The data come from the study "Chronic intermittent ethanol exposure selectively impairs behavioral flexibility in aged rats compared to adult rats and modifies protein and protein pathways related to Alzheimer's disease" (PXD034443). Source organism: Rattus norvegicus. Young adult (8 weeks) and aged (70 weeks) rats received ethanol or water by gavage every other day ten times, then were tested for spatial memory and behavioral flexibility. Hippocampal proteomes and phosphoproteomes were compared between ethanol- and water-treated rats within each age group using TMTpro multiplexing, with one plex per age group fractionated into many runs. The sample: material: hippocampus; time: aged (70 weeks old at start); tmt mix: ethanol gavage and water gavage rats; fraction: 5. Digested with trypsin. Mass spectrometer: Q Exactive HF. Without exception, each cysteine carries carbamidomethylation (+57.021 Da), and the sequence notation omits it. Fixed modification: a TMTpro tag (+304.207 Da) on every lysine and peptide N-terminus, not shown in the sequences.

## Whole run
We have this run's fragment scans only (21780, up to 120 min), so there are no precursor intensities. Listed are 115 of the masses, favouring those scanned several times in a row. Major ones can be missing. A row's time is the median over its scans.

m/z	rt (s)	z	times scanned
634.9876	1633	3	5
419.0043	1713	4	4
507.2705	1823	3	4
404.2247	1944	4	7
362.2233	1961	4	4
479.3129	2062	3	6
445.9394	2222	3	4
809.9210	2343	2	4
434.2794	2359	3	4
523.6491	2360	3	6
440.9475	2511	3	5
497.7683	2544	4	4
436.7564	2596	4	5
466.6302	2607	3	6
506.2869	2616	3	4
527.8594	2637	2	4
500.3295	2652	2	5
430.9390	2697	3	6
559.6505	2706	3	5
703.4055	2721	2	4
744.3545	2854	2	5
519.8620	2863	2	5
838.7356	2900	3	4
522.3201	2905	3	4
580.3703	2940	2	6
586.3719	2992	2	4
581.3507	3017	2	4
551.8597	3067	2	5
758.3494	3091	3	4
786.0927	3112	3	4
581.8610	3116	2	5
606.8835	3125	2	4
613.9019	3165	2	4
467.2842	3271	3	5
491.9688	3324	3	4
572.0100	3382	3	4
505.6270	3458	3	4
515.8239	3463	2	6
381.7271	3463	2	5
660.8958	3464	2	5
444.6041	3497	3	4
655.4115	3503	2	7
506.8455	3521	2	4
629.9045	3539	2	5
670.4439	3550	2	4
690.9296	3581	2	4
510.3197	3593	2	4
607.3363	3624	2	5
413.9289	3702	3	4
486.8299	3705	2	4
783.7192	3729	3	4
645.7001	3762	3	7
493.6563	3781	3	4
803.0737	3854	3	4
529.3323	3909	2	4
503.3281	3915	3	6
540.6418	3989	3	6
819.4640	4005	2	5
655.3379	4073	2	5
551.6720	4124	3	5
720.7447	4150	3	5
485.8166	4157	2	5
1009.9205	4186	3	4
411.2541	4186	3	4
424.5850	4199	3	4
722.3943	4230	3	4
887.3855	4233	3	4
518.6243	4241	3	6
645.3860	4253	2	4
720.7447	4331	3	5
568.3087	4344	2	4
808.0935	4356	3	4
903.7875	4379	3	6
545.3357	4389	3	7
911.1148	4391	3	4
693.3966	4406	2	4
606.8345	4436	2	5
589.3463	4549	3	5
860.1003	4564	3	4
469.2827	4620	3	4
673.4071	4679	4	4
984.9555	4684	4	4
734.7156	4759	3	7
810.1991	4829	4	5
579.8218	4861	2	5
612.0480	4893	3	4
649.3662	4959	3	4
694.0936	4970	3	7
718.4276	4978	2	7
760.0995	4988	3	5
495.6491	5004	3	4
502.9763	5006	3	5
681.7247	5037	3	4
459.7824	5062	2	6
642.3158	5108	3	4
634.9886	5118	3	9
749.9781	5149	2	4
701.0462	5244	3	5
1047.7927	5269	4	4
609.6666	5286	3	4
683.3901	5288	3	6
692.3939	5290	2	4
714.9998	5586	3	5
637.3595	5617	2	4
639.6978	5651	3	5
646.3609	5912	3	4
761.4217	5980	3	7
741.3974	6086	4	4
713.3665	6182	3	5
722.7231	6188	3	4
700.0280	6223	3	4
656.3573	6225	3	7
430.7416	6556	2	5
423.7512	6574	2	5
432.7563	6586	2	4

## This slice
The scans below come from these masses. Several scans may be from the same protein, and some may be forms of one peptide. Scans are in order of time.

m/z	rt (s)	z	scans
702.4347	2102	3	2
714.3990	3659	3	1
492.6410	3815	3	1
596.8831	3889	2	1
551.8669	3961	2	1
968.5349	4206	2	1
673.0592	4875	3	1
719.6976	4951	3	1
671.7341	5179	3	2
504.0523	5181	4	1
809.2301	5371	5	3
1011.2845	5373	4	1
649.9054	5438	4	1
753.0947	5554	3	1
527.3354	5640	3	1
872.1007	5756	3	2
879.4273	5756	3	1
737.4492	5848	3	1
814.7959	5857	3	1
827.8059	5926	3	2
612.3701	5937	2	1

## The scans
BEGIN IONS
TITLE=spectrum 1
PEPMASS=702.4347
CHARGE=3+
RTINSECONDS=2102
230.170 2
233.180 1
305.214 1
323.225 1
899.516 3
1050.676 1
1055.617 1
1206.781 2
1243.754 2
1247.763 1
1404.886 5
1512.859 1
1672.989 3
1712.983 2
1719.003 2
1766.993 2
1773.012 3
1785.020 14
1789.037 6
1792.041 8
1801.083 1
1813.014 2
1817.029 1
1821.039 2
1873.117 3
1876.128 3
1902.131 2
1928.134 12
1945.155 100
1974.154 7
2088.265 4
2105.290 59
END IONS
Candidates, best first:
1) KALERPYTSK, probability 60%
Source protein: N-acetylneuraminate-9-phosphate synthase (Nans, A0A8I6GKW3), if the peptide is right
Peak identities: 305.214: tag ion | 899.516: y(5) | 1050.676: b(4) | 1055.617: y(6) | 1206.781: b(5) | 2105.290: precursor

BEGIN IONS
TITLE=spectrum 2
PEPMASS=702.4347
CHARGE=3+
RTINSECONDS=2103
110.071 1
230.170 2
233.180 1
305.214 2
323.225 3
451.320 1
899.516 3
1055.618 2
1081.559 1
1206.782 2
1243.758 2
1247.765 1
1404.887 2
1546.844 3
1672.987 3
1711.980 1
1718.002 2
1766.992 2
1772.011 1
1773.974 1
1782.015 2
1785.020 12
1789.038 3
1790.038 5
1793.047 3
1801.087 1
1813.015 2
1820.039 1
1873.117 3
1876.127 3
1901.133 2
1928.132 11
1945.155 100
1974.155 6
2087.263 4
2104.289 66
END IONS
Candidates, best first:
1) KALERPYTSK, probability 90%
Source protein: N-acetylneuraminate-9-phosphate synthase (Nans, A0A8I6GKW3)
Peak identities: 305.214: tag ion | 451.320: y(1) | 899.516: y(5) | 1055.618: y(6) | 1206.782: b(5)

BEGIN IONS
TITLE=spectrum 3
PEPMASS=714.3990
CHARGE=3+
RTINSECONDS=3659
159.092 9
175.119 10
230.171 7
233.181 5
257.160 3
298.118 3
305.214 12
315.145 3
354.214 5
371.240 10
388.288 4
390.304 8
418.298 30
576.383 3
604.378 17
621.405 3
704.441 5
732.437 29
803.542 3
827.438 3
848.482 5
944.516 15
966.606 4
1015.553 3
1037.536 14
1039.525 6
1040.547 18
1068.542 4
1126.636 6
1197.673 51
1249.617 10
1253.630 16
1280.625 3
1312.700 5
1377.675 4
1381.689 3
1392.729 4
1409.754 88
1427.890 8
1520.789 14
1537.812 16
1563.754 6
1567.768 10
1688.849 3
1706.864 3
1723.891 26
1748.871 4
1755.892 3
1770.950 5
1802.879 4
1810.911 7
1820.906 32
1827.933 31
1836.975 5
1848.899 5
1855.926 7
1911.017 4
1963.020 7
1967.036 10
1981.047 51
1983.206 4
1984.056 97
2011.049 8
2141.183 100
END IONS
Candidates, best first:
1) LWQPDACYKPVR, probability 99%
Source protein: Anillin, actin binding protein (Anln, A0A8I6AE50)
Peak identities: 159.092: Imm-W | 175.119: y(1) | 257.160: y(2)-NH3 | 305.214: tag ion | 315.145: internal WQ | 354.214: y(3)-NH3 | 371.240: y(3) | 390.304: a(1) | 418.298: b(1) | 576.383: a(2) | 604.378: b(2) | 704.441: a(3) | 732.437: b(3) | 803.542: y(4) | 827.438: internal ACYK | 944.516: b(5) | 966.606: y(5) | 1015.553: b(6) | 1039.525: internal PDACYK | 1126.636: y(6) | 1197.673: y(7) | 1312.700: y(8) | 1392.729: y(9)-NH3 | 1409.754: y(9) | 1520.789: y(10)-NH3 | 1537.812: y(10) | 1706.864: y(11)-NH3 | 1723.891: y(11) | 1770.950: b(9) | 2141.183: precursor

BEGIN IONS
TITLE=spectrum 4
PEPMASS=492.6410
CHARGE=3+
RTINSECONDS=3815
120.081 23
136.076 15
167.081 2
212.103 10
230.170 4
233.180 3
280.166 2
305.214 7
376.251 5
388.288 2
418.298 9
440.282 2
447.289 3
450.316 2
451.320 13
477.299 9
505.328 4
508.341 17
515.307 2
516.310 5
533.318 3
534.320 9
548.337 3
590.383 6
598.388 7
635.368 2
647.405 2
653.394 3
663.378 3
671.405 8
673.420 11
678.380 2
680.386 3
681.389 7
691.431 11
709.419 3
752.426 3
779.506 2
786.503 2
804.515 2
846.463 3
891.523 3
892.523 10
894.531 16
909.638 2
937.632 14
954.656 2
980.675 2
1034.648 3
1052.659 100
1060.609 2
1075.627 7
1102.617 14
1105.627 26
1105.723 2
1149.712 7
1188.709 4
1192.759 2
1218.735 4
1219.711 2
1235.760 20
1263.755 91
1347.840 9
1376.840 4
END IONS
Candidates, best first:
1) ATITLYGK selected as M+1, probability 99%
Source protein: hyaluronoglucosaminidase (Cemip2, A0A0G2JZA7)
Peak identities: 136.076: Imm-Y | 305.214: tag ion | 376.251: b(1) | 451.320: y(1) | 477.299: b(2) | 508.341: y(2) | 590.383: b(3) | 653.394: y(3)-H2O | 671.405: y(3) | 673.420: b(4)-H2O | 691.431: b(4) | 786.503: b(5)-H2O | 804.515: b(5)

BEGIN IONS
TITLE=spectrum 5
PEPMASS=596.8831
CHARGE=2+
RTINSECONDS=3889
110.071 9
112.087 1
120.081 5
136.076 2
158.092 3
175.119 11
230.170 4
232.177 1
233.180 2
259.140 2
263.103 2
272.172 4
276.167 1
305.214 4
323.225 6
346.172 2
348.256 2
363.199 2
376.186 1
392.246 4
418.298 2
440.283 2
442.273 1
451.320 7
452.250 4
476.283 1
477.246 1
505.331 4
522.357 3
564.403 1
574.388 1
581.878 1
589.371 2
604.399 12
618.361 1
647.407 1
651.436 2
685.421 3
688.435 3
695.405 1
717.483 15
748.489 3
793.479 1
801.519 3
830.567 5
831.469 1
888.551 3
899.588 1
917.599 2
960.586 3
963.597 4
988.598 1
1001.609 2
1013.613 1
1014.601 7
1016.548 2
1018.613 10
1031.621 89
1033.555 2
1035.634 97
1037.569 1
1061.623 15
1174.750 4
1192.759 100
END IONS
Candidates, best first:
1) SIVLLSTR, probability 90%
Source protein: hyaluronoglucosaminidase (Cemip2, A0A0G2JZA7)
Peak identities: 112.087: Imm-R-NH3 | 158.092: y(1)-NH3 | 175.119: y(1) | 259.140: y(2)-NH3 | 276.167: y(2) | 305.214: tag ion | 346.172: y(3)-NH3 | 363.199: y(3) | 392.246: b(1) | 476.283: y(4) | 505.331: b(2) | 589.371: y(5) | 604.399: b(3) | 688.435: y(6) | 717.483: b(4) | 801.519: y(7) | 830.567: b(5) | 899.588: b(6)-H2O | 917.599: b(6) | 1192.759: precursor

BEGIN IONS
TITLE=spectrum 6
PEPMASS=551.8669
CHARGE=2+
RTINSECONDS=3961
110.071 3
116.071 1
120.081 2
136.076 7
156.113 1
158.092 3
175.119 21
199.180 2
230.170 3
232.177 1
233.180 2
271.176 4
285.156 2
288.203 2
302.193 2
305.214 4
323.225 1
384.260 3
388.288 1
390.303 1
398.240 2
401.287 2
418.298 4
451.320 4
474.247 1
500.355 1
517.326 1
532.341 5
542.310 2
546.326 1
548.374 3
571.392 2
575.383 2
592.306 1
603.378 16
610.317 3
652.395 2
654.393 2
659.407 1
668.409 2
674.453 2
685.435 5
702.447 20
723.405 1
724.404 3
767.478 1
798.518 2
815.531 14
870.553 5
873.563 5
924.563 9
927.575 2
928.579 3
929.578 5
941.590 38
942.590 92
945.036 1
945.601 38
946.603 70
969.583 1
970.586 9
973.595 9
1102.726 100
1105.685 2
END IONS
Candidates, best first:
1) LNAVLIR, probability 99%
Source protein: Rho guanine nucleotide exchange factor 11 (Arhgef11, Q9ES67)
Peak identities: 158.092: y(1)-NH3 | 175.119: y(1) | 271.176: y(2)-NH3 | 288.203: y(2) | 305.214: tag ion | 384.260: y(3)-NH3 | 390.303: a(1) | 401.287: y(3) | 418.298: b(1) | 500.355: y(4) | 532.341: b(2) | 571.392: y(5) | 575.383: a(3) | 603.378: b(3) | 668.409: y(6)-NH3 | 674.453: a(4) | 685.435: y(6) | 702.447: b(4) | 815.531: b(5) | 1102.726: precursor

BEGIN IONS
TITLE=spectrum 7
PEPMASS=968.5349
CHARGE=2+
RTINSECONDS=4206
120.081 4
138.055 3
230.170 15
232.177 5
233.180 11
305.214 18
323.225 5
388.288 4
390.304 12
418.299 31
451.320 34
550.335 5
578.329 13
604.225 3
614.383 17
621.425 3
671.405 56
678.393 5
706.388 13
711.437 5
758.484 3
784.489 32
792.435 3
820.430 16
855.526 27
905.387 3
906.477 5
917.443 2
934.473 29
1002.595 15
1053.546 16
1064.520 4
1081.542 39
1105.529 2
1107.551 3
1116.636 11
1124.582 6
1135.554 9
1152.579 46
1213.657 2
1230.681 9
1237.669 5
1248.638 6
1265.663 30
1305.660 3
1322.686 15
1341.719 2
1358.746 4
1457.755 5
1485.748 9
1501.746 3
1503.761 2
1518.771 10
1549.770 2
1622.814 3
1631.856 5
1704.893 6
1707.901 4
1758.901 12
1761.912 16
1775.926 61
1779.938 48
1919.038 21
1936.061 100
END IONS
Candidates, best first:
1) LCQNNFALGYK, probability 99%
Source protein: Non-selective voltage-gated ion channel VDAC3 (Vdac3, Q9R1Z0)
Peak identities: 120.081: Imm-F | 305.214: tag ion | 390.304: a(1) | 418.299: b(1) | 451.320: y(1) | 550.335: a(2) | 578.329: b(2) | 614.383: y(2) | 671.405: y(3) | 678.393: a(3) | 706.388: b(3) | 784.489: y(4) | 792.435: a(4) | 820.430: b(4) | 855.526: y(5) | 906.477: a(5) | 917.443: b(5)-NH3 | 934.473: b(5) | 1002.595: y(6) | 1053.546: a(6) | 1064.520: b(6)-NH3 | 1081.542: b(6) | 1116.636: y(7) | 1124.582: a(7) | 1135.554: b(7)-NH3 | 1152.579: b(7) | 1213.657: y(8)-NH3 | 1230.681: y(8) | 1237.669: a(8) | 1248.638: b(8)-NH3 | 1265.663: b(8) | 1305.660: b(9)-NH3 | 1322.686: b(9) | 1341.719: y(9)-NH3 | 1358.746: y(9) | 1457.755: a(10) | 1485.748: b(10) | 1501.746: y(10)-NH3 | 1518.771: y(10) | 1936.061: precursor

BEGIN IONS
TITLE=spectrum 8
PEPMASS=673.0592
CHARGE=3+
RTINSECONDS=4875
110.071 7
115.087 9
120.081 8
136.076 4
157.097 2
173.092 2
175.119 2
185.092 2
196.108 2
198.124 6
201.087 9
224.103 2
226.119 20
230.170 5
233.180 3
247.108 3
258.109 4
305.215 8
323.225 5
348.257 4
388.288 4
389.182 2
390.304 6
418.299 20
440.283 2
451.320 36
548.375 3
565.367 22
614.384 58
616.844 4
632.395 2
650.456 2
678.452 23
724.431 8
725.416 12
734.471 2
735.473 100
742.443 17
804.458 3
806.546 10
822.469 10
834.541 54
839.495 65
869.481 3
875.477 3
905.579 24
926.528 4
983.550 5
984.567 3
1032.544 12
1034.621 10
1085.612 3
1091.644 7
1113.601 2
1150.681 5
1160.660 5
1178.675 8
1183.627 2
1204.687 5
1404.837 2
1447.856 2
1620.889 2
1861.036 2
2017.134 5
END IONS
Candidates, best first:
1) IFLGVAEGSPQYK, probability 99%
Source protein: Ryanodine receptor 3 (Ryr3, A0ABK0LXV5)
Peak identities: 120.081: Imm-F | 136.076: Imm-Y | 157.097: internal GV | 173.092: internal AE-CO | 185.092: internal SP | 198.124: internal PQ-CO | 201.087: internal AE | 226.119: internal PQ | 258.109: internal AEG | 305.215: tag ion | 389.182: internal PQY | 390.304: a(1) | 418.299: b(1) | 451.320: y(1) | 565.367: b(2) | 614.384: y(2) | 650.456: a(3) | 678.452: b(3) | 724.431: y(3)-H2O | 725.416: y(3)-NH3 | 735.473: b(4) | 742.443: y(3) | 806.546: a(5) | 822.469: y(4)-NH3 | 834.541: b(5) | 839.495: y(4) | 905.579: b(6) | 926.528: y(5) | 983.550: y(6) | 1034.621: b(7) | 1091.644: b(8) | 1150.681: a(9) | 1160.660: b(9)-H2O | 1178.675: b(9) | 1183.627: y(8)

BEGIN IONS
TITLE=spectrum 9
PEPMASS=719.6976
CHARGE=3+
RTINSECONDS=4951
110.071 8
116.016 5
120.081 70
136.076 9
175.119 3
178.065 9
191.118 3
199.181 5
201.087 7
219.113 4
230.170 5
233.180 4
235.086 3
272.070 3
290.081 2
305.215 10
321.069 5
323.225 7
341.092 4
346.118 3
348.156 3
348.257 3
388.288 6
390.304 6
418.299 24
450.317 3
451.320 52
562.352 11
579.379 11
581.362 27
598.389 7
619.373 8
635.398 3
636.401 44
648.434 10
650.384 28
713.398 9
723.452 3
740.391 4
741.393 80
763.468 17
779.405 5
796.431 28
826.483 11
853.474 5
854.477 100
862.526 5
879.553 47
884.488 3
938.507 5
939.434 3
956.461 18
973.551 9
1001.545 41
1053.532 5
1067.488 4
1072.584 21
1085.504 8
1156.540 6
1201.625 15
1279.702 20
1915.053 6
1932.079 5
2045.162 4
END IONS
Candidates, best first:
1) LYCLFAECCGQK, probability 99%
Source protein: Torsin-1A (Tor1a, Q68G38)
Peak identities: 120.081: Imm-F | 136.076: Imm-Y | 191.118: internal FA-CO | 201.087: internal AE | 219.113: internal FA | 272.070: internal EC-H2O | 290.081: internal EC | 305.215: tag ion | 321.069: internal CC | 346.118: internal CGQ | 348.156: internal FAE | 390.304: a(1) | 418.299: b(1) | 451.320: y(1) | 562.352: y(2)-NH3 | 579.379: y(2) | 581.362: b(2) | 619.373: y(3)-NH3 | 636.401: y(3) | 713.398: a(3) | 741.393: b(3) | 779.405: y(4)-NH3 | 796.431: y(4) | 826.483: a(4) | 854.477: b(4) | 939.434: y(5)-NH3 | 956.461: y(5) | 973.551: a(5) | 1001.545: b(5) | 1067.488: y(6)-H2O | 1072.584: b(6) | 1085.504: y(6) | 1156.540: y(7) | 1201.625: b(7)

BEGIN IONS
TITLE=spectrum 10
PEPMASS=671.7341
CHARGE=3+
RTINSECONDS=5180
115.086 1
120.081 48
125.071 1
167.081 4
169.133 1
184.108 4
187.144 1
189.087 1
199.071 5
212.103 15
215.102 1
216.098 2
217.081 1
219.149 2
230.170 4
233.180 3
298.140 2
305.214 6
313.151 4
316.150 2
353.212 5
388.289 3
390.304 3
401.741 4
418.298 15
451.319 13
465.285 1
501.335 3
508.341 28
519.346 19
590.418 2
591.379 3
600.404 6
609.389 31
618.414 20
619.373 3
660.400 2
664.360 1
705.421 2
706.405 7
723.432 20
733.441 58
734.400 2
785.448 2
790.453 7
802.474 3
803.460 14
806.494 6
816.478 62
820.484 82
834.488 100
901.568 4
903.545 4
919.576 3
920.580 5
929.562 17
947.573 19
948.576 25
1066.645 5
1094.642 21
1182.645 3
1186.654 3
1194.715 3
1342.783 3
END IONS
Candidates, best first:
1) LTVDTIFVPNTGK, probability 99%
Source protein: Non-selective voltage-gated ion channel VDAC3 (Vdac3, Q9R1Z0)
Peak identities: 120.081: Imm-F | 184.108: internal PN-CO | 189.087: internal DT-CO | 199.071: internal DT-H2O | 212.103: internal PN | 215.102: internal VD | 216.098: internal NT | 217.081: internal DT | 298.140: internal TVD-H2O | 305.214: tag ion | 313.151: internal PNT | 316.150: internal TVD | 353.212: y(4)-H2O^2 | 390.304: a(1) | 401.741: y(5)-H2O^2 | 418.298: b(1) | 451.319: y(1) | 501.335: b(2)-H2O | 508.341: y(2) | 519.346: b(2) | 590.418: a(3) | 591.379: y(3)-H2O | 600.404: b(3)-H2O | 609.389: y(3) | 618.414: b(3) | 705.421: y(4)-H2O | 706.405: y(4)-NH3 | 723.432: y(4) | 733.441: b(4) | 802.474: y(5)-H2O | 803.460: y(5)-NH3 | 806.494: a(5) | 816.478: b(5)-H2O | 820.484: y(5) | 834.488: b(5) | 919.576: a(6) | 929.562: b(6)-H2O | 947.573: b(6) | 1066.645: a(7) | 1094.642: b(7)

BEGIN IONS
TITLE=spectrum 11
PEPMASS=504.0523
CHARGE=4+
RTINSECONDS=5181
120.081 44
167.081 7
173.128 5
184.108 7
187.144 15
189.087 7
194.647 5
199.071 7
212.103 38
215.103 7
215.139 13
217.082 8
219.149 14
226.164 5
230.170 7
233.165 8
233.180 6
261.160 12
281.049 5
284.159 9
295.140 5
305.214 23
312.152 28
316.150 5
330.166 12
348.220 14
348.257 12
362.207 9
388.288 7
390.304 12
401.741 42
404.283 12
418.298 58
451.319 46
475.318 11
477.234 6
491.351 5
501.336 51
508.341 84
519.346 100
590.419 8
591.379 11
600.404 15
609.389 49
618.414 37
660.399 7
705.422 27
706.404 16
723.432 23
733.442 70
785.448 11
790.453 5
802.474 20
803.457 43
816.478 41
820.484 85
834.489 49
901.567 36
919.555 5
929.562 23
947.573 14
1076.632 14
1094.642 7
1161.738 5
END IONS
Same neutral mass as scan 10, in a different charge state and at about the same time. Recurring here: scan 10's b(5), b(6), b(7), y(1), y(2), y(3), y(4) and y(5).
Candidates, best first:
1) LTVDTIFVPNTGK, probability 99%
Source protein: Non-selective voltage-gated ion channel VDAC3 (Vdac3, Q9R1Z0)
Peak identities: 120.081: Imm-F | 184.108: internal PN-CO | 187.144: internal TI-CO | 189.087: internal DT-CO | 199.071: internal DT-H2O | 212.103: internal PN | 215.103: internal VD | 215.139: internal TI | 217.082: internal DT | 226.164: y(1)^2 | 233.165: internal IF-CO | 261.160: internal IF | 305.214: tag ion | 316.150: internal TVD | 330.166: internal DTI | 362.207: internal TIF | 390.304: a(1) | 401.741: y(5)-H2O^2 | 418.298: b(1) | 451.319: y(1) | 477.234: internal DTIF | 491.351: a(2) | 501.336: b(2)-H2O | 508.341: y(2) | 519.346: b(2) | 590.419: a(3) | 591.379: y(3)-H2O | 600.404: b(3)-H2O | 609.389: y(3) | 618.414: b(3) | 705.422: y(4)-H2O | 706.404: y(4)-NH3 | 723.432: y(4) | 733.442: b(4) | 802.474: y(5)-H2O | 803.457: y(5)-NH3 | 816.478: b(5)-H2O | 820.484: y(5) | 834.489: b(5) | 919.555: y(6) | 929.562: b(6)-H2O | 947.573: b(6) | 1076.632: b(7)-H2O | 1094.642: b(7)

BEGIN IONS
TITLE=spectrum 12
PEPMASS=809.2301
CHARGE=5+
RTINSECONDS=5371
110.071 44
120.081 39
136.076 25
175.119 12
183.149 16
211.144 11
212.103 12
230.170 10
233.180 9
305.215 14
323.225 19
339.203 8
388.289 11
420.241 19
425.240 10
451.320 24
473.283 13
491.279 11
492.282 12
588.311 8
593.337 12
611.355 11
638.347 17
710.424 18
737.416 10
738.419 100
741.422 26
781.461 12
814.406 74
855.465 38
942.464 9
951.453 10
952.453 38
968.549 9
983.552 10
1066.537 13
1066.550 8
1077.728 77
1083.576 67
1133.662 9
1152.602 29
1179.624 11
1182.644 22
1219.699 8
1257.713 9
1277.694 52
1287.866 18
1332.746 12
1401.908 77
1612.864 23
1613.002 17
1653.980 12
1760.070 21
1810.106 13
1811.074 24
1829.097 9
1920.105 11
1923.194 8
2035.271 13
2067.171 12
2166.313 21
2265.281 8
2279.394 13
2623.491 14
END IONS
Candidates, best first:
1) QIVKPLNPNFCFLQCTSAYPLQPEDANLR, probability 90%
Source protein: N-acetylneuraminate-9-phosphate synthase (Nans, A0A8I6GKW3)
Peak identities: 120.081: Imm-F | 136.076: Imm-Y | 175.119: y(1) | 305.215: tag ion | 339.203: internal PLQ | 473.283: y(4) | 588.311: y(5) | 814.406: y(7) | 942.464: y(8) | 1077.728: b(4) | 1152.602: y(10) | 1287.866: b(6) | 1401.908: b(7) | 1613.002: b(9) | 1760.070: b(10) | 1920.105: b(11) | 2067.171: b(12)

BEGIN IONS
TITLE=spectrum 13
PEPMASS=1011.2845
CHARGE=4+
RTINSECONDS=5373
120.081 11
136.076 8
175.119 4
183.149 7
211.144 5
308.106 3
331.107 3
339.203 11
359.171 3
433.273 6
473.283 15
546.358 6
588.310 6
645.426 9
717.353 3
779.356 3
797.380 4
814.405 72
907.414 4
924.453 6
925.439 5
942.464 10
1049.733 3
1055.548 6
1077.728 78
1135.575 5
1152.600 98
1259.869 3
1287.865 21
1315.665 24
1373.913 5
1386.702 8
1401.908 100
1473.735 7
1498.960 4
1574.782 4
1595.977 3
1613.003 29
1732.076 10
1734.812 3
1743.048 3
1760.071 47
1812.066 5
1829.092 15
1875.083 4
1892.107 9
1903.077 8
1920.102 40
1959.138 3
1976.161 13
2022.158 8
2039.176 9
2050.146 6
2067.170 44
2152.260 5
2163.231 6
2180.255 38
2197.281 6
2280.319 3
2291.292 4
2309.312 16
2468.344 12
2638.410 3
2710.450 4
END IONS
The same neutral mass as scan 12, in a different charge state and at about the same time. The peaks in common include that scan's b(11), b(12), y(1), y(4), y(5), y(7), y(8) and y(10).
Candidates, best first:
1) QIVKPLNPNFCFLQCTSAYPLQPEDANLR, probability 99%
Source protein: N-acetylneuraminate-9-phosphate synthase (Nans, A0A8I6GKW3)
Peak identities: 120.081: Imm-F | 136.076: Imm-Y | 175.119: y(1) | 183.149: internal PL-CO | 211.144: internal PL | 308.106: internal FC | 339.203: internal PLQ | 359.171: internal PNF | 433.273: b(1) | 473.283: y(4) | 546.358: b(2) | 588.310: y(5) | 645.426: b(3) | 717.353: y(6) | 779.356: internal PNFCFL | 797.380: y(7)-NH3 | 814.405: y(7) | 924.453: y(8)-H2O | 925.439: y(8)-NH3 | 942.464: y(8) | 1049.733: a(4) | 1055.548: y(9) | 1077.728: b(4) | 1135.575: y(10)-NH3 | 1152.600: y(10) | 1259.869: a(6) | 1287.865: b(6) | 1315.665: y(11) | 1373.913: a(7) | 1386.702: y(12) | 1401.908: b(7) | 1473.735: y(13) | 1498.960: b(8) | 1574.782: y(14) | 1595.977: b(9)-NH3 | 1613.003: b(9) | 1732.076: a(10) | 1734.812: y(15) | 1743.048: b(10)-NH3 | 1760.071: b(10) | 1892.107: a(11) | 1903.077: b(11)-NH3 | 1920.102: b(11) | 2039.176: a(12) | 2050.146: b(12)-NH3 | 2067.170: b(12) | 2152.260: a(13) | 2163.231: b(13)-NH3 | 2180.255: b(13) | 2291.292: b(14)-NH3 | 2468.344: b(15) | 2638.410: b(17)-H2O | 2710.450: b(18)-NH3

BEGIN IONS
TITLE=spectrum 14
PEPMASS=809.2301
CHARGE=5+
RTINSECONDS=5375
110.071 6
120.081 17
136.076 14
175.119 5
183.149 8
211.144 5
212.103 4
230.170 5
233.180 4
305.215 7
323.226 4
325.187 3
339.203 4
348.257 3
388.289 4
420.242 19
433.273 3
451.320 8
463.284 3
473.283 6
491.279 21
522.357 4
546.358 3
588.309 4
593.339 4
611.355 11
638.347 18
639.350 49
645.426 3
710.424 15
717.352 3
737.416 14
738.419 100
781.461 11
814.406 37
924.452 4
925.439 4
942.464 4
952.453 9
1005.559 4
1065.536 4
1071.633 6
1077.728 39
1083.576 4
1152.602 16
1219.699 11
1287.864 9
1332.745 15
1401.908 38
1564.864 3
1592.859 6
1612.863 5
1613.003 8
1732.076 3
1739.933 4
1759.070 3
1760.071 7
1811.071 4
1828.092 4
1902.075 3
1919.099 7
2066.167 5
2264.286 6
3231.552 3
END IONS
Same precursor as scan 12 and at about the same time. The peaks in common include that scan's b(9), b(10), y(1), y(4), y(5), y(7), y(8) and y(10).
Candidates, best first:
1) QIVKPLNPNFCFLQCTSAYPLQPEDANLR, probability 99%
Source protein: N-acetylneuraminate-9-phosphate synthase (Nans, A0A8I6GKW3)
Peak identities: 120.081: Imm-F | 136.076: Imm-Y | 175.119: y(1) | 305.215: tag ion | 325.187: internal PLN | 339.203: internal PLQ | 433.273: b(1) | 473.283: y(4) | 546.358: b(2) | 588.309: y(5) | 645.426: b(3) | 717.352: y(6) | 814.406: y(7) | 924.452: y(8)-H2O | 925.439: y(8)-NH3 | 942.464: y(8) | 1077.728: b(4) | 1152.602: y(10) | 1287.864: b(6) | 1401.908: b(7) | 1613.003: b(9) | 1732.076: a(10) | 1760.071: b(10) | 1902.075: b(11)-H2O

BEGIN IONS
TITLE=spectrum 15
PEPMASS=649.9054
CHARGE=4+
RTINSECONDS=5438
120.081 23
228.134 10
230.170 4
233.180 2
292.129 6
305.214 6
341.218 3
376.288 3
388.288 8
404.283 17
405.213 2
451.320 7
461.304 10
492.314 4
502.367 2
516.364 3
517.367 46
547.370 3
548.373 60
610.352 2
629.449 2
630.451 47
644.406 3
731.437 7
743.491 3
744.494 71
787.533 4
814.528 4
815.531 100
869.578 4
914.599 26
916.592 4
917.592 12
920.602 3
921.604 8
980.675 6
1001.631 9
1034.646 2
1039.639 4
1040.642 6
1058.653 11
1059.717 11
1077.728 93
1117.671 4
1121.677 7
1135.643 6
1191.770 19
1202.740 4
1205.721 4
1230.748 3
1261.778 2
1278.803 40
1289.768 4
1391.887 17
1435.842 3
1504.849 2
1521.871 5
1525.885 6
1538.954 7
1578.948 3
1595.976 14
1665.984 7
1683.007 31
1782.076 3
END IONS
Candidates, best first:
1) VILNAVSGFLSNPKPK, probability 99%
Source protein: Torsin-1A (Tor1a, Q68G38)
Peak identities: 120.081: Imm-F | 228.134: internal LN | 292.129: internal SGF | 305.214: tag ion | 341.218: internal ILN | 376.288: a(1) | 404.283: b(1) | 405.213: internal SGFL | 451.320: y(1) | 517.367: b(2) | 548.373: y(2) | 630.451: b(3) | 644.406: internal NPK | 731.437: internal SNPK | 744.494: b(4) | 787.533: a(5) | 815.531: b(5) | 914.599: b(6) | 980.675: y(3) | 1001.631: b(7) | 1058.653: b(8) | 1059.717: y(4)-H2O | 1077.728: y(4) | 1191.770: y(5) | 1205.721: b(9) | 1261.778: y(6)-NH3 | 1278.803: y(6) | 1391.887: y(7) | 1538.954: y(8) | 1578.948: y(9)-NH3 | 1595.976: y(9) | 1665.984: y(10)-NH3 | 1683.007: y(10) | 1782.076: y(11)

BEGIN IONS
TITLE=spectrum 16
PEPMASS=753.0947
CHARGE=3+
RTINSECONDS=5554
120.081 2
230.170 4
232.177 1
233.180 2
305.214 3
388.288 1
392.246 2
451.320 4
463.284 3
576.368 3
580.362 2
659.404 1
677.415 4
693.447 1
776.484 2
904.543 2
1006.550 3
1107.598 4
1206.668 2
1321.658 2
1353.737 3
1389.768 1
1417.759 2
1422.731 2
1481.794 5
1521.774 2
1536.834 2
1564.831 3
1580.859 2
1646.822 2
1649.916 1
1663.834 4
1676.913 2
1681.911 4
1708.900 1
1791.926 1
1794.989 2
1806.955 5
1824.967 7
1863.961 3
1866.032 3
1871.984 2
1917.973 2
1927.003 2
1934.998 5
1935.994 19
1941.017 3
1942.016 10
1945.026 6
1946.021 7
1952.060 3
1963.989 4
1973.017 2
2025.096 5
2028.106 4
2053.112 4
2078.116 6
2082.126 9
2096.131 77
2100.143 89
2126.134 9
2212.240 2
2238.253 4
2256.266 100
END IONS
Candidates, best first: unidentified

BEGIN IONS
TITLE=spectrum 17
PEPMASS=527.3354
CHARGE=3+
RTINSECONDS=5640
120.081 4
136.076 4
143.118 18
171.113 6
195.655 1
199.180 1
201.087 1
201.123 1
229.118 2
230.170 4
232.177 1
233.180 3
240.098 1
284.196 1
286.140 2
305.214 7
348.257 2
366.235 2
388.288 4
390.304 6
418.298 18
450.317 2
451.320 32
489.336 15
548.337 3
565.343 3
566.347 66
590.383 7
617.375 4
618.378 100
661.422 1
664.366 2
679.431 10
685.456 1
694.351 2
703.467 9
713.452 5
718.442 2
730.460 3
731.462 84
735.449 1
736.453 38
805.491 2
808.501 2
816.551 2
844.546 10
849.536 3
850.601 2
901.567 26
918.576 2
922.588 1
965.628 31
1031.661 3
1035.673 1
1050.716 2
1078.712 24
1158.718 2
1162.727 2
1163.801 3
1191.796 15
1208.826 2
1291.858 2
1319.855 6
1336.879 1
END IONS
Candidates, best first:
1) IAELLGLDK, probability 99%
Source protein: Ryanodine receptor 3 (Ryr3, A0ABK0LXV5)
Peak identities: 143.118: internal LG-CO | 171.113: internal LG | 201.087: internal AE | 201.123: internal LD-CO | 229.118: internal LD | 284.196: internal LLG | 286.140: internal GLD | 305.214: tag ion | 390.304: a(1) | 418.298: b(1) | 451.320: y(1) | 489.336: b(2) | 548.337: y(2)-H2O | 566.347: y(2) | 590.383: a(3) | 618.378: b(3) | 661.422: y(3)-H2O | 679.431: y(3) | 703.467: a(4) | 713.452: b(4)-H2O | 718.442: y(4)-H2O | 731.462: b(4) | 736.453: y(4) | 816.551: a(5) | 844.546: b(5) | 849.536: y(5) | 901.567: b(6)

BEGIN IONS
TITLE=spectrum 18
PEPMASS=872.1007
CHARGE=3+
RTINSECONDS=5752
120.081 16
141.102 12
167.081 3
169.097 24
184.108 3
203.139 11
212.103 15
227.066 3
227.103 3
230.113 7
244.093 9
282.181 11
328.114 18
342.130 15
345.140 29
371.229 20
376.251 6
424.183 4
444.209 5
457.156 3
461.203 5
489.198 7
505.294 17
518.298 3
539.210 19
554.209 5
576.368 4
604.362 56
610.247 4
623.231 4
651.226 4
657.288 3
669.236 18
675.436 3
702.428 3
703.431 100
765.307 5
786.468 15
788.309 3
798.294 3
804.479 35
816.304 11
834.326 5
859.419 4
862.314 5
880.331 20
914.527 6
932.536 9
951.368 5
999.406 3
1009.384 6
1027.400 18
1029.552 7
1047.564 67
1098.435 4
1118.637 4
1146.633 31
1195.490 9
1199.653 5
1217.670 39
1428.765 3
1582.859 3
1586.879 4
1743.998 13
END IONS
Candidates, best first:
1) AEVVTQDVAPNPDDPEDFPALA, probability 99%
Source protein: Intracellular hyaluronan-binding protein 4 (Habp4, A1L1K8)
Peak identities: 120.081: Imm-F | 141.102: internal AP-CO | 169.097: internal AP | 184.108: internal PN-CO | 203.139: y(2) | 212.103: internal PN | 227.103: internal PE | 230.113: internal TQ | 244.093: internal QD | 282.181: internal PAL | 328.114: internal PDD | 342.130: internal DPE | 345.140: internal TQD | 371.229: y(4) | 376.251: b(1) | 424.183: internal PNPD | 444.209: internal VTQD | 457.156: internal DDPE | 489.198: internal PEDF | 505.294: b(2) | 518.298: y(5) | 539.210: internal PNPDD | 554.209: internal PDDPE | 576.368: a(3) | 604.362: b(3) | 657.288: internal PEDFPA | 669.236: internal PDDPED | 675.436: a(4) | 703.431: b(4) | 786.468: b(5)-H2O | 804.479: b(5) | 859.419: y(8) | 914.527: b(6)-H2O | 932.536: b(6) | 1029.552: b(7)-H2O | 1047.564: b(7) | 1118.637: a(8) | 1146.633: b(8) | 1199.653: b(9)-H2O | 1217.670: b(9) | 1428.765: b(11)

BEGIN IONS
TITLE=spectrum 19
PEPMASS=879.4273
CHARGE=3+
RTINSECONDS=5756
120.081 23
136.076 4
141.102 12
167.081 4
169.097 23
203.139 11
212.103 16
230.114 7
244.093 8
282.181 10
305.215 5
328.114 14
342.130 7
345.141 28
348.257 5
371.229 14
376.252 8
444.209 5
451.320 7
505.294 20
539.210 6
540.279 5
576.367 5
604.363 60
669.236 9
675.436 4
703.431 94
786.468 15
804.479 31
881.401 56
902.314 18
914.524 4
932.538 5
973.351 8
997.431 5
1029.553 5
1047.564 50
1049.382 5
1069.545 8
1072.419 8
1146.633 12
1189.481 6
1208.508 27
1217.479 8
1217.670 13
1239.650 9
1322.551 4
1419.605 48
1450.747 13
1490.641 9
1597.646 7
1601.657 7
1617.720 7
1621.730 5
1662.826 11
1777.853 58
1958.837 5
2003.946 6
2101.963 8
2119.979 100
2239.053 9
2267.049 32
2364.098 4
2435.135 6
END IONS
Compared with scan 18, this peptide measures about 21.98 Da heavier. Recurring here: scan 18's b(4), b(5), b(6), b(7), b(8), b(9), y(2) and y(4).
Candidates, best first:
1) AEVVTQDVAPNPDDPEDFPALA and a sodium ion in place of a proton (+21.982 Da), position not fixed by the fragments, probability 90%
Source protein: Intracellular hyaluronan-binding protein 4 (Habp4, A1L1K8)
Peak identities: 120.081: Imm-F | 141.102: internal AP-CO | 169.097: internal AP | 203.139: y(2) | 212.103: internal PN | 230.114: internal TQ | 244.093: internal QD | 282.181: internal PAL | 305.215: tag ion | 342.130: internal DPE | 345.141: internal TQD | 348.257: a(1) | 371.229: y(4) | 376.252: b(1) | 444.209: internal VTQD | 505.294: b(2) | 576.367: a(3) | 604.363: b(3) | 675.436: a(4) | 703.431: b(4) | 786.468: b(5)-H2O | 804.479: b(5) | 914.524: b(6)-H2O | 932.538: b(6) | 1029.553: b(7)-H2O | 1047.564: b(7) | 1146.633: b(8) | 1208.508: y(11) | 1217.670: b(9) | 1322.551: y(12) | 1419.605: y(13) | 1490.641: y(14) | 1662.826: b(13) | 1777.853: b(14) | 2003.946: b(16) | 2101.963: b(17)-NH3

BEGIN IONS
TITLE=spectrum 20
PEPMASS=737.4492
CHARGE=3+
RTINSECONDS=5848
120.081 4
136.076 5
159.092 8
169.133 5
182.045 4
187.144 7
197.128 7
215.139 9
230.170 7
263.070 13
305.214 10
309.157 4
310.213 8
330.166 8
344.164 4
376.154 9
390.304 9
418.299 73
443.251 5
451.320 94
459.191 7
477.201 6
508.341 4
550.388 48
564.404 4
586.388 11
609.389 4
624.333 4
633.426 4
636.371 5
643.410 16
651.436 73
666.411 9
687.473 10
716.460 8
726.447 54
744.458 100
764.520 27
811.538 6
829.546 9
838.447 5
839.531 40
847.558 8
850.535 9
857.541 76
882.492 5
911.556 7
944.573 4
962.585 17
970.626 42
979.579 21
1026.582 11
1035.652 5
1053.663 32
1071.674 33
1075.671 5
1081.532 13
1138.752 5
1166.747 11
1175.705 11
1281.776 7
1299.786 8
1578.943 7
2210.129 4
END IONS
Candidates, best first:
1) IPAGTILTLDM[+15.9949]LTVK, probability 99%
Source protein: N-acetylneuraminate-9-phosphate synthase (Nans, A0A8I6GKW3)
Peak identities: 187.144: internal TI-CO | 197.128: internal TI-H2O | 215.139: internal TI | 263.070: internal DM[+15.9949] | 305.214: tag ion | 330.166: internal TLD | 376.154: internal LDM[+15.9949] | 390.304: a(1) | 418.299: b(1) | 443.251: internal LTLD | 451.320: y(1) | 477.201: internal TLDM[+15.9949] | 550.388: y(2) | 586.388: b(3) | 633.426: y(3)-H2O | 643.410: b(4) | 651.436: y(3) | 716.460: a(5) | 726.447: b(5)-H2O | 744.458: b(5) | 764.520: y(4) | 829.546: a(6) | 839.531: b(6)-H2O | 847.558: y(5)-CH4SO | 857.541: b(6) | 911.556: y(5) | 962.585: y(6)-CH4SO | 970.626: b(7) | 1026.582: y(6) | 1053.663: b(8)-H2O | 1071.674: b(8) | 1075.671: y(7)-CH4SO | 1166.747: b(9)-H2O | 1281.776: b(10)-H2O | 1299.786: b(10)

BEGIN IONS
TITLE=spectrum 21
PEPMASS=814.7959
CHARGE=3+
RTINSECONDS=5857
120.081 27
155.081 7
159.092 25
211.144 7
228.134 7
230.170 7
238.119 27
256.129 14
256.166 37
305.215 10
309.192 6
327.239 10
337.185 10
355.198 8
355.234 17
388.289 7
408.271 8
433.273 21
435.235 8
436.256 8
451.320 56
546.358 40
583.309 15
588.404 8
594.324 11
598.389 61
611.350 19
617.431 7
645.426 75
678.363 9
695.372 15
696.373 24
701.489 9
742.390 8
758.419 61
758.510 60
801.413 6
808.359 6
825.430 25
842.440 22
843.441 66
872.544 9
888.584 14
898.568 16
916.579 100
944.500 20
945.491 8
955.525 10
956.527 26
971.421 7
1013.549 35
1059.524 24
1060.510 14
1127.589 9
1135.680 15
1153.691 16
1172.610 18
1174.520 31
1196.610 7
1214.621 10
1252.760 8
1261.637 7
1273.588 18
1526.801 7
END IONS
Candidates, best first:
1) QIVIGTPGTVLDWCFK, probability 99%
Source protein: ATP-dependent RNA helicase DDX25 (Ddx25, Q9QY16)
Peak identities: 120.081: Imm-F | 155.081: internal PG | 159.092: Imm-W | 238.119: internal GTP-H2O | 256.129: internal GTP | 305.215: tag ion | 355.198: internal PGTV | 433.273: b(1) | 451.320: y(1) | 546.358: b(2) | 583.309: internal PGTVLD | 598.389: y(2) | 617.431: a(3) | 645.426: b(3) | 758.419: y(3) | 758.510: b(4) | 888.584: a(6) | 898.568: b(6)-H2O | 916.579: b(6) | 944.500: y(4) | 1059.524: y(5) | 1153.691: b(9)-H2O | 1172.610: y(6) | 1252.760: b(10)-H2O | 1526.801: y(10)

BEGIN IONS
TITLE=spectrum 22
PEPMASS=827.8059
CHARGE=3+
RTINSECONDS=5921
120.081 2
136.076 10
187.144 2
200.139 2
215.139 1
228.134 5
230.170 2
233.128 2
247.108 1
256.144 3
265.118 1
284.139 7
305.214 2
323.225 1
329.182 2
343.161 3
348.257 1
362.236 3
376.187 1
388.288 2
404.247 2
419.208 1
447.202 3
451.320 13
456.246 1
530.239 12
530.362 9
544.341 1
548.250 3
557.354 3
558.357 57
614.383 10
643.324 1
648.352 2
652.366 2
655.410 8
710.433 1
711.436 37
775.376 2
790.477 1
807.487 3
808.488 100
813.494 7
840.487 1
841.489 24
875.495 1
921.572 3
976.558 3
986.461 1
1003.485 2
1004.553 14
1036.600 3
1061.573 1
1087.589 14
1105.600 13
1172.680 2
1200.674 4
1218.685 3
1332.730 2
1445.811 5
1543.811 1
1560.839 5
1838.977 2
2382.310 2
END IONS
Candidates, best first:
1) GPVPWYTINLDLPPYK, probability 99%
Source protein: Acid ceramidase (Asah1, Q6P7S1)
Peak identities: 136.076: Imm-Y | 187.144: internal TI-CO | 200.139: internal IN-CO | 215.139: internal TI | 228.134: internal IN | 247.108: internal YT-H2O | 256.144: internal PW-CO | 265.118: internal YT | 284.139: internal PW | 305.214: tag ion | 329.182: internal TIN | 343.161: internal NLD | 362.236: b(1) | 447.202: internal PWY | 451.320: y(1) | 456.246: internal INLD | 530.362: a(3) | 548.250: internal PWYT | 558.357: b(3) | 614.383: y(2) | 643.324: internal PVPWY | 655.410: b(4) | 711.436: y(3) | 775.376: internal PWYTIN | 790.477: y(4)-H2O | 808.488: y(4) | 813.494: a(5) | 841.489: b(5) | 921.572: y(5) | 976.558: a(6) | 1004.553: b(6) | 1036.600: y(6) | 1087.589: b(7)-H2O | 1105.600: b(7) | 1200.674: b(8)-H2O | 1218.685: b(8) | 1332.730: b(9) | 1445.811: b(10) | 1543.811: b(11)-NH3 | 1560.839: b(11)

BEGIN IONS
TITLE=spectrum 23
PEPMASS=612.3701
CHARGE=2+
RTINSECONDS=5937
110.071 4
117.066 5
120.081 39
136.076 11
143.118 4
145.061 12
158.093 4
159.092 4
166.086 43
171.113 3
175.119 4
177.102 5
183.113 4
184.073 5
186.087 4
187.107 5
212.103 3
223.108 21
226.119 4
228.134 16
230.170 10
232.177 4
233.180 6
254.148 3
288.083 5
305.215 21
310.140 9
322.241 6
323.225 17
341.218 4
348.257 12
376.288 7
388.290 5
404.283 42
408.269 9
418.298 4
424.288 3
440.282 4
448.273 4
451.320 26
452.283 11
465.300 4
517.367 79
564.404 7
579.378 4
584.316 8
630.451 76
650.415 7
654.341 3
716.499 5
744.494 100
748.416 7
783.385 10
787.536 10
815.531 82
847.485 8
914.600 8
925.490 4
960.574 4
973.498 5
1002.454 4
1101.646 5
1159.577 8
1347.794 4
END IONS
Compared with scan 15, this peptide measures about 1372.87 Da lighter. Shared peaks include scan 15's b(1), b(2), b(3), b(4), b(5) and b(6). Moved by the same mass: that scan's y(8) to 166.086 (y(1) here), y(9) to 223.108 (y(2) here), y(10) to 310.140 (y(3) here).
Candidates, best first:
1) VILNAVSGF, probability 99%
Source protein: Torsin-1A (Tor1a, Q68G38)
Peak identities: 117.066: internal SG-CO | 120.081: Imm-F | 143.118: internal AV-CO | 145.061: internal SG | 158.093: internal NA-CO | 166.086: y(1) | 171.113: internal AV | 186.087: internal NA | 187.107: internal VS | 223.108: y(2) | 228.134: internal LN | 305.215: tag ion | 310.140: y(3) | 341.218: internal ILN | 376.288: a(1) | 404.283: b(1) | 517.367: b(2) | 630.451: b(3) | 716.499: a(4) | 744.494: b(4) | 787.536: a(5) | 815.531: b(5) | 914.600: b(6)

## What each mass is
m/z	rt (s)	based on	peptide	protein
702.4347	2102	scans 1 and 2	KALERPYTSK	Nans
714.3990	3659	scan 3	LWQPDACYKPVR	Anln
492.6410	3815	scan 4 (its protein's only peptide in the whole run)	ATITLYGK selected as M+1	Cemip2 (rests on one peptide)
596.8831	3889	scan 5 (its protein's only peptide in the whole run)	SIVLLSTR	Cemip2 (rests on one peptide)
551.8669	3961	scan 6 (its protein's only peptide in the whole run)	LNAVLIR	Arhgef11 (rests on one peptide)
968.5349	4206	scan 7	LCQNNFALGYK	Vdac3
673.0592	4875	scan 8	IFLGVAEGSPQYK	Ryr3
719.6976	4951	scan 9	LYCLFAECCGQK	Tor1a
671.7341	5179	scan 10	LTVDTIFVPNTGK	Vdac3
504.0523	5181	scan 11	LTVDTIFVPNTGK	Vdac3
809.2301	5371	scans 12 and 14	QIVKPLNPNFCFLQCTSAYPLQPEDANLR	Nans
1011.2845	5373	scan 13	QIVKPLNPNFCFLQCTSAYPLQPEDANLR	Nans
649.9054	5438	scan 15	VILNAVSGFLSNPKPK	Tor1a
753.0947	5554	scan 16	unknown	-
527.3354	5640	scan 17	IAELLGLDK	Ryr3
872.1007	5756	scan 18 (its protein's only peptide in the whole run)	AEVVTQDVAPNPDDPEDFPALA	Habp4 (rests on one peptide)
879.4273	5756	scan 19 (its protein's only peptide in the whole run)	AEVVTQDVAPNPDDPEDFPALA with a sodium ion in place of a proton (+21.982 Da) (unlocalised)	Habp4 (rests on one peptide)
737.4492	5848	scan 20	IPAGTILTLDM[+15.9949]LTVK	Nans
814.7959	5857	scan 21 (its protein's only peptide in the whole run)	QIVIGTPGTVLDWCFK	Ddx25 (rests on one peptide)
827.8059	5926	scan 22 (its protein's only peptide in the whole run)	GPVPWYTINLDLPPYK	Asah1 (rests on one peptide)
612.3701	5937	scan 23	VILNAVSGF	Tor1a

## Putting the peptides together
- Scans 2, 12, 13, 14 and 20: 3 peptides of N-acetylneuraminate-9-phosphate synthase (Nans, A0A8I6GKW3). These scans cover residues 65-74, 170-198 and 301-315 of its 363 residues. Scan 1 may belong here too.
- Scans 4 and 5: 2 peptides of hyaluronoglucosaminidase (Cemip2, A0A0G2JZA7). These scans cover residues 200-207 and 1285-1292 of its 1383 residues.
- Scans 7, 10 and 11: 2 peptides of Non-selective voltage-gated ion channel VDAC3 (Vdac3, Q9R1Z0). These scans cover residues 97-109 and 164-174 of its 283 residues.
- Scans 8 and 17: 2 peptides of Ryanodine receptor 3 (Ryr3, A0ABK0LXV5). These scans cover residues 646-658 and 4558-4566 of its 4857 residues.
- Scans 9, 15 and 23: 3 peptides of Torsin-1A (Tor1a, Q68G38). These scans cover residues 43-54 and 79-94 of its 333 residues.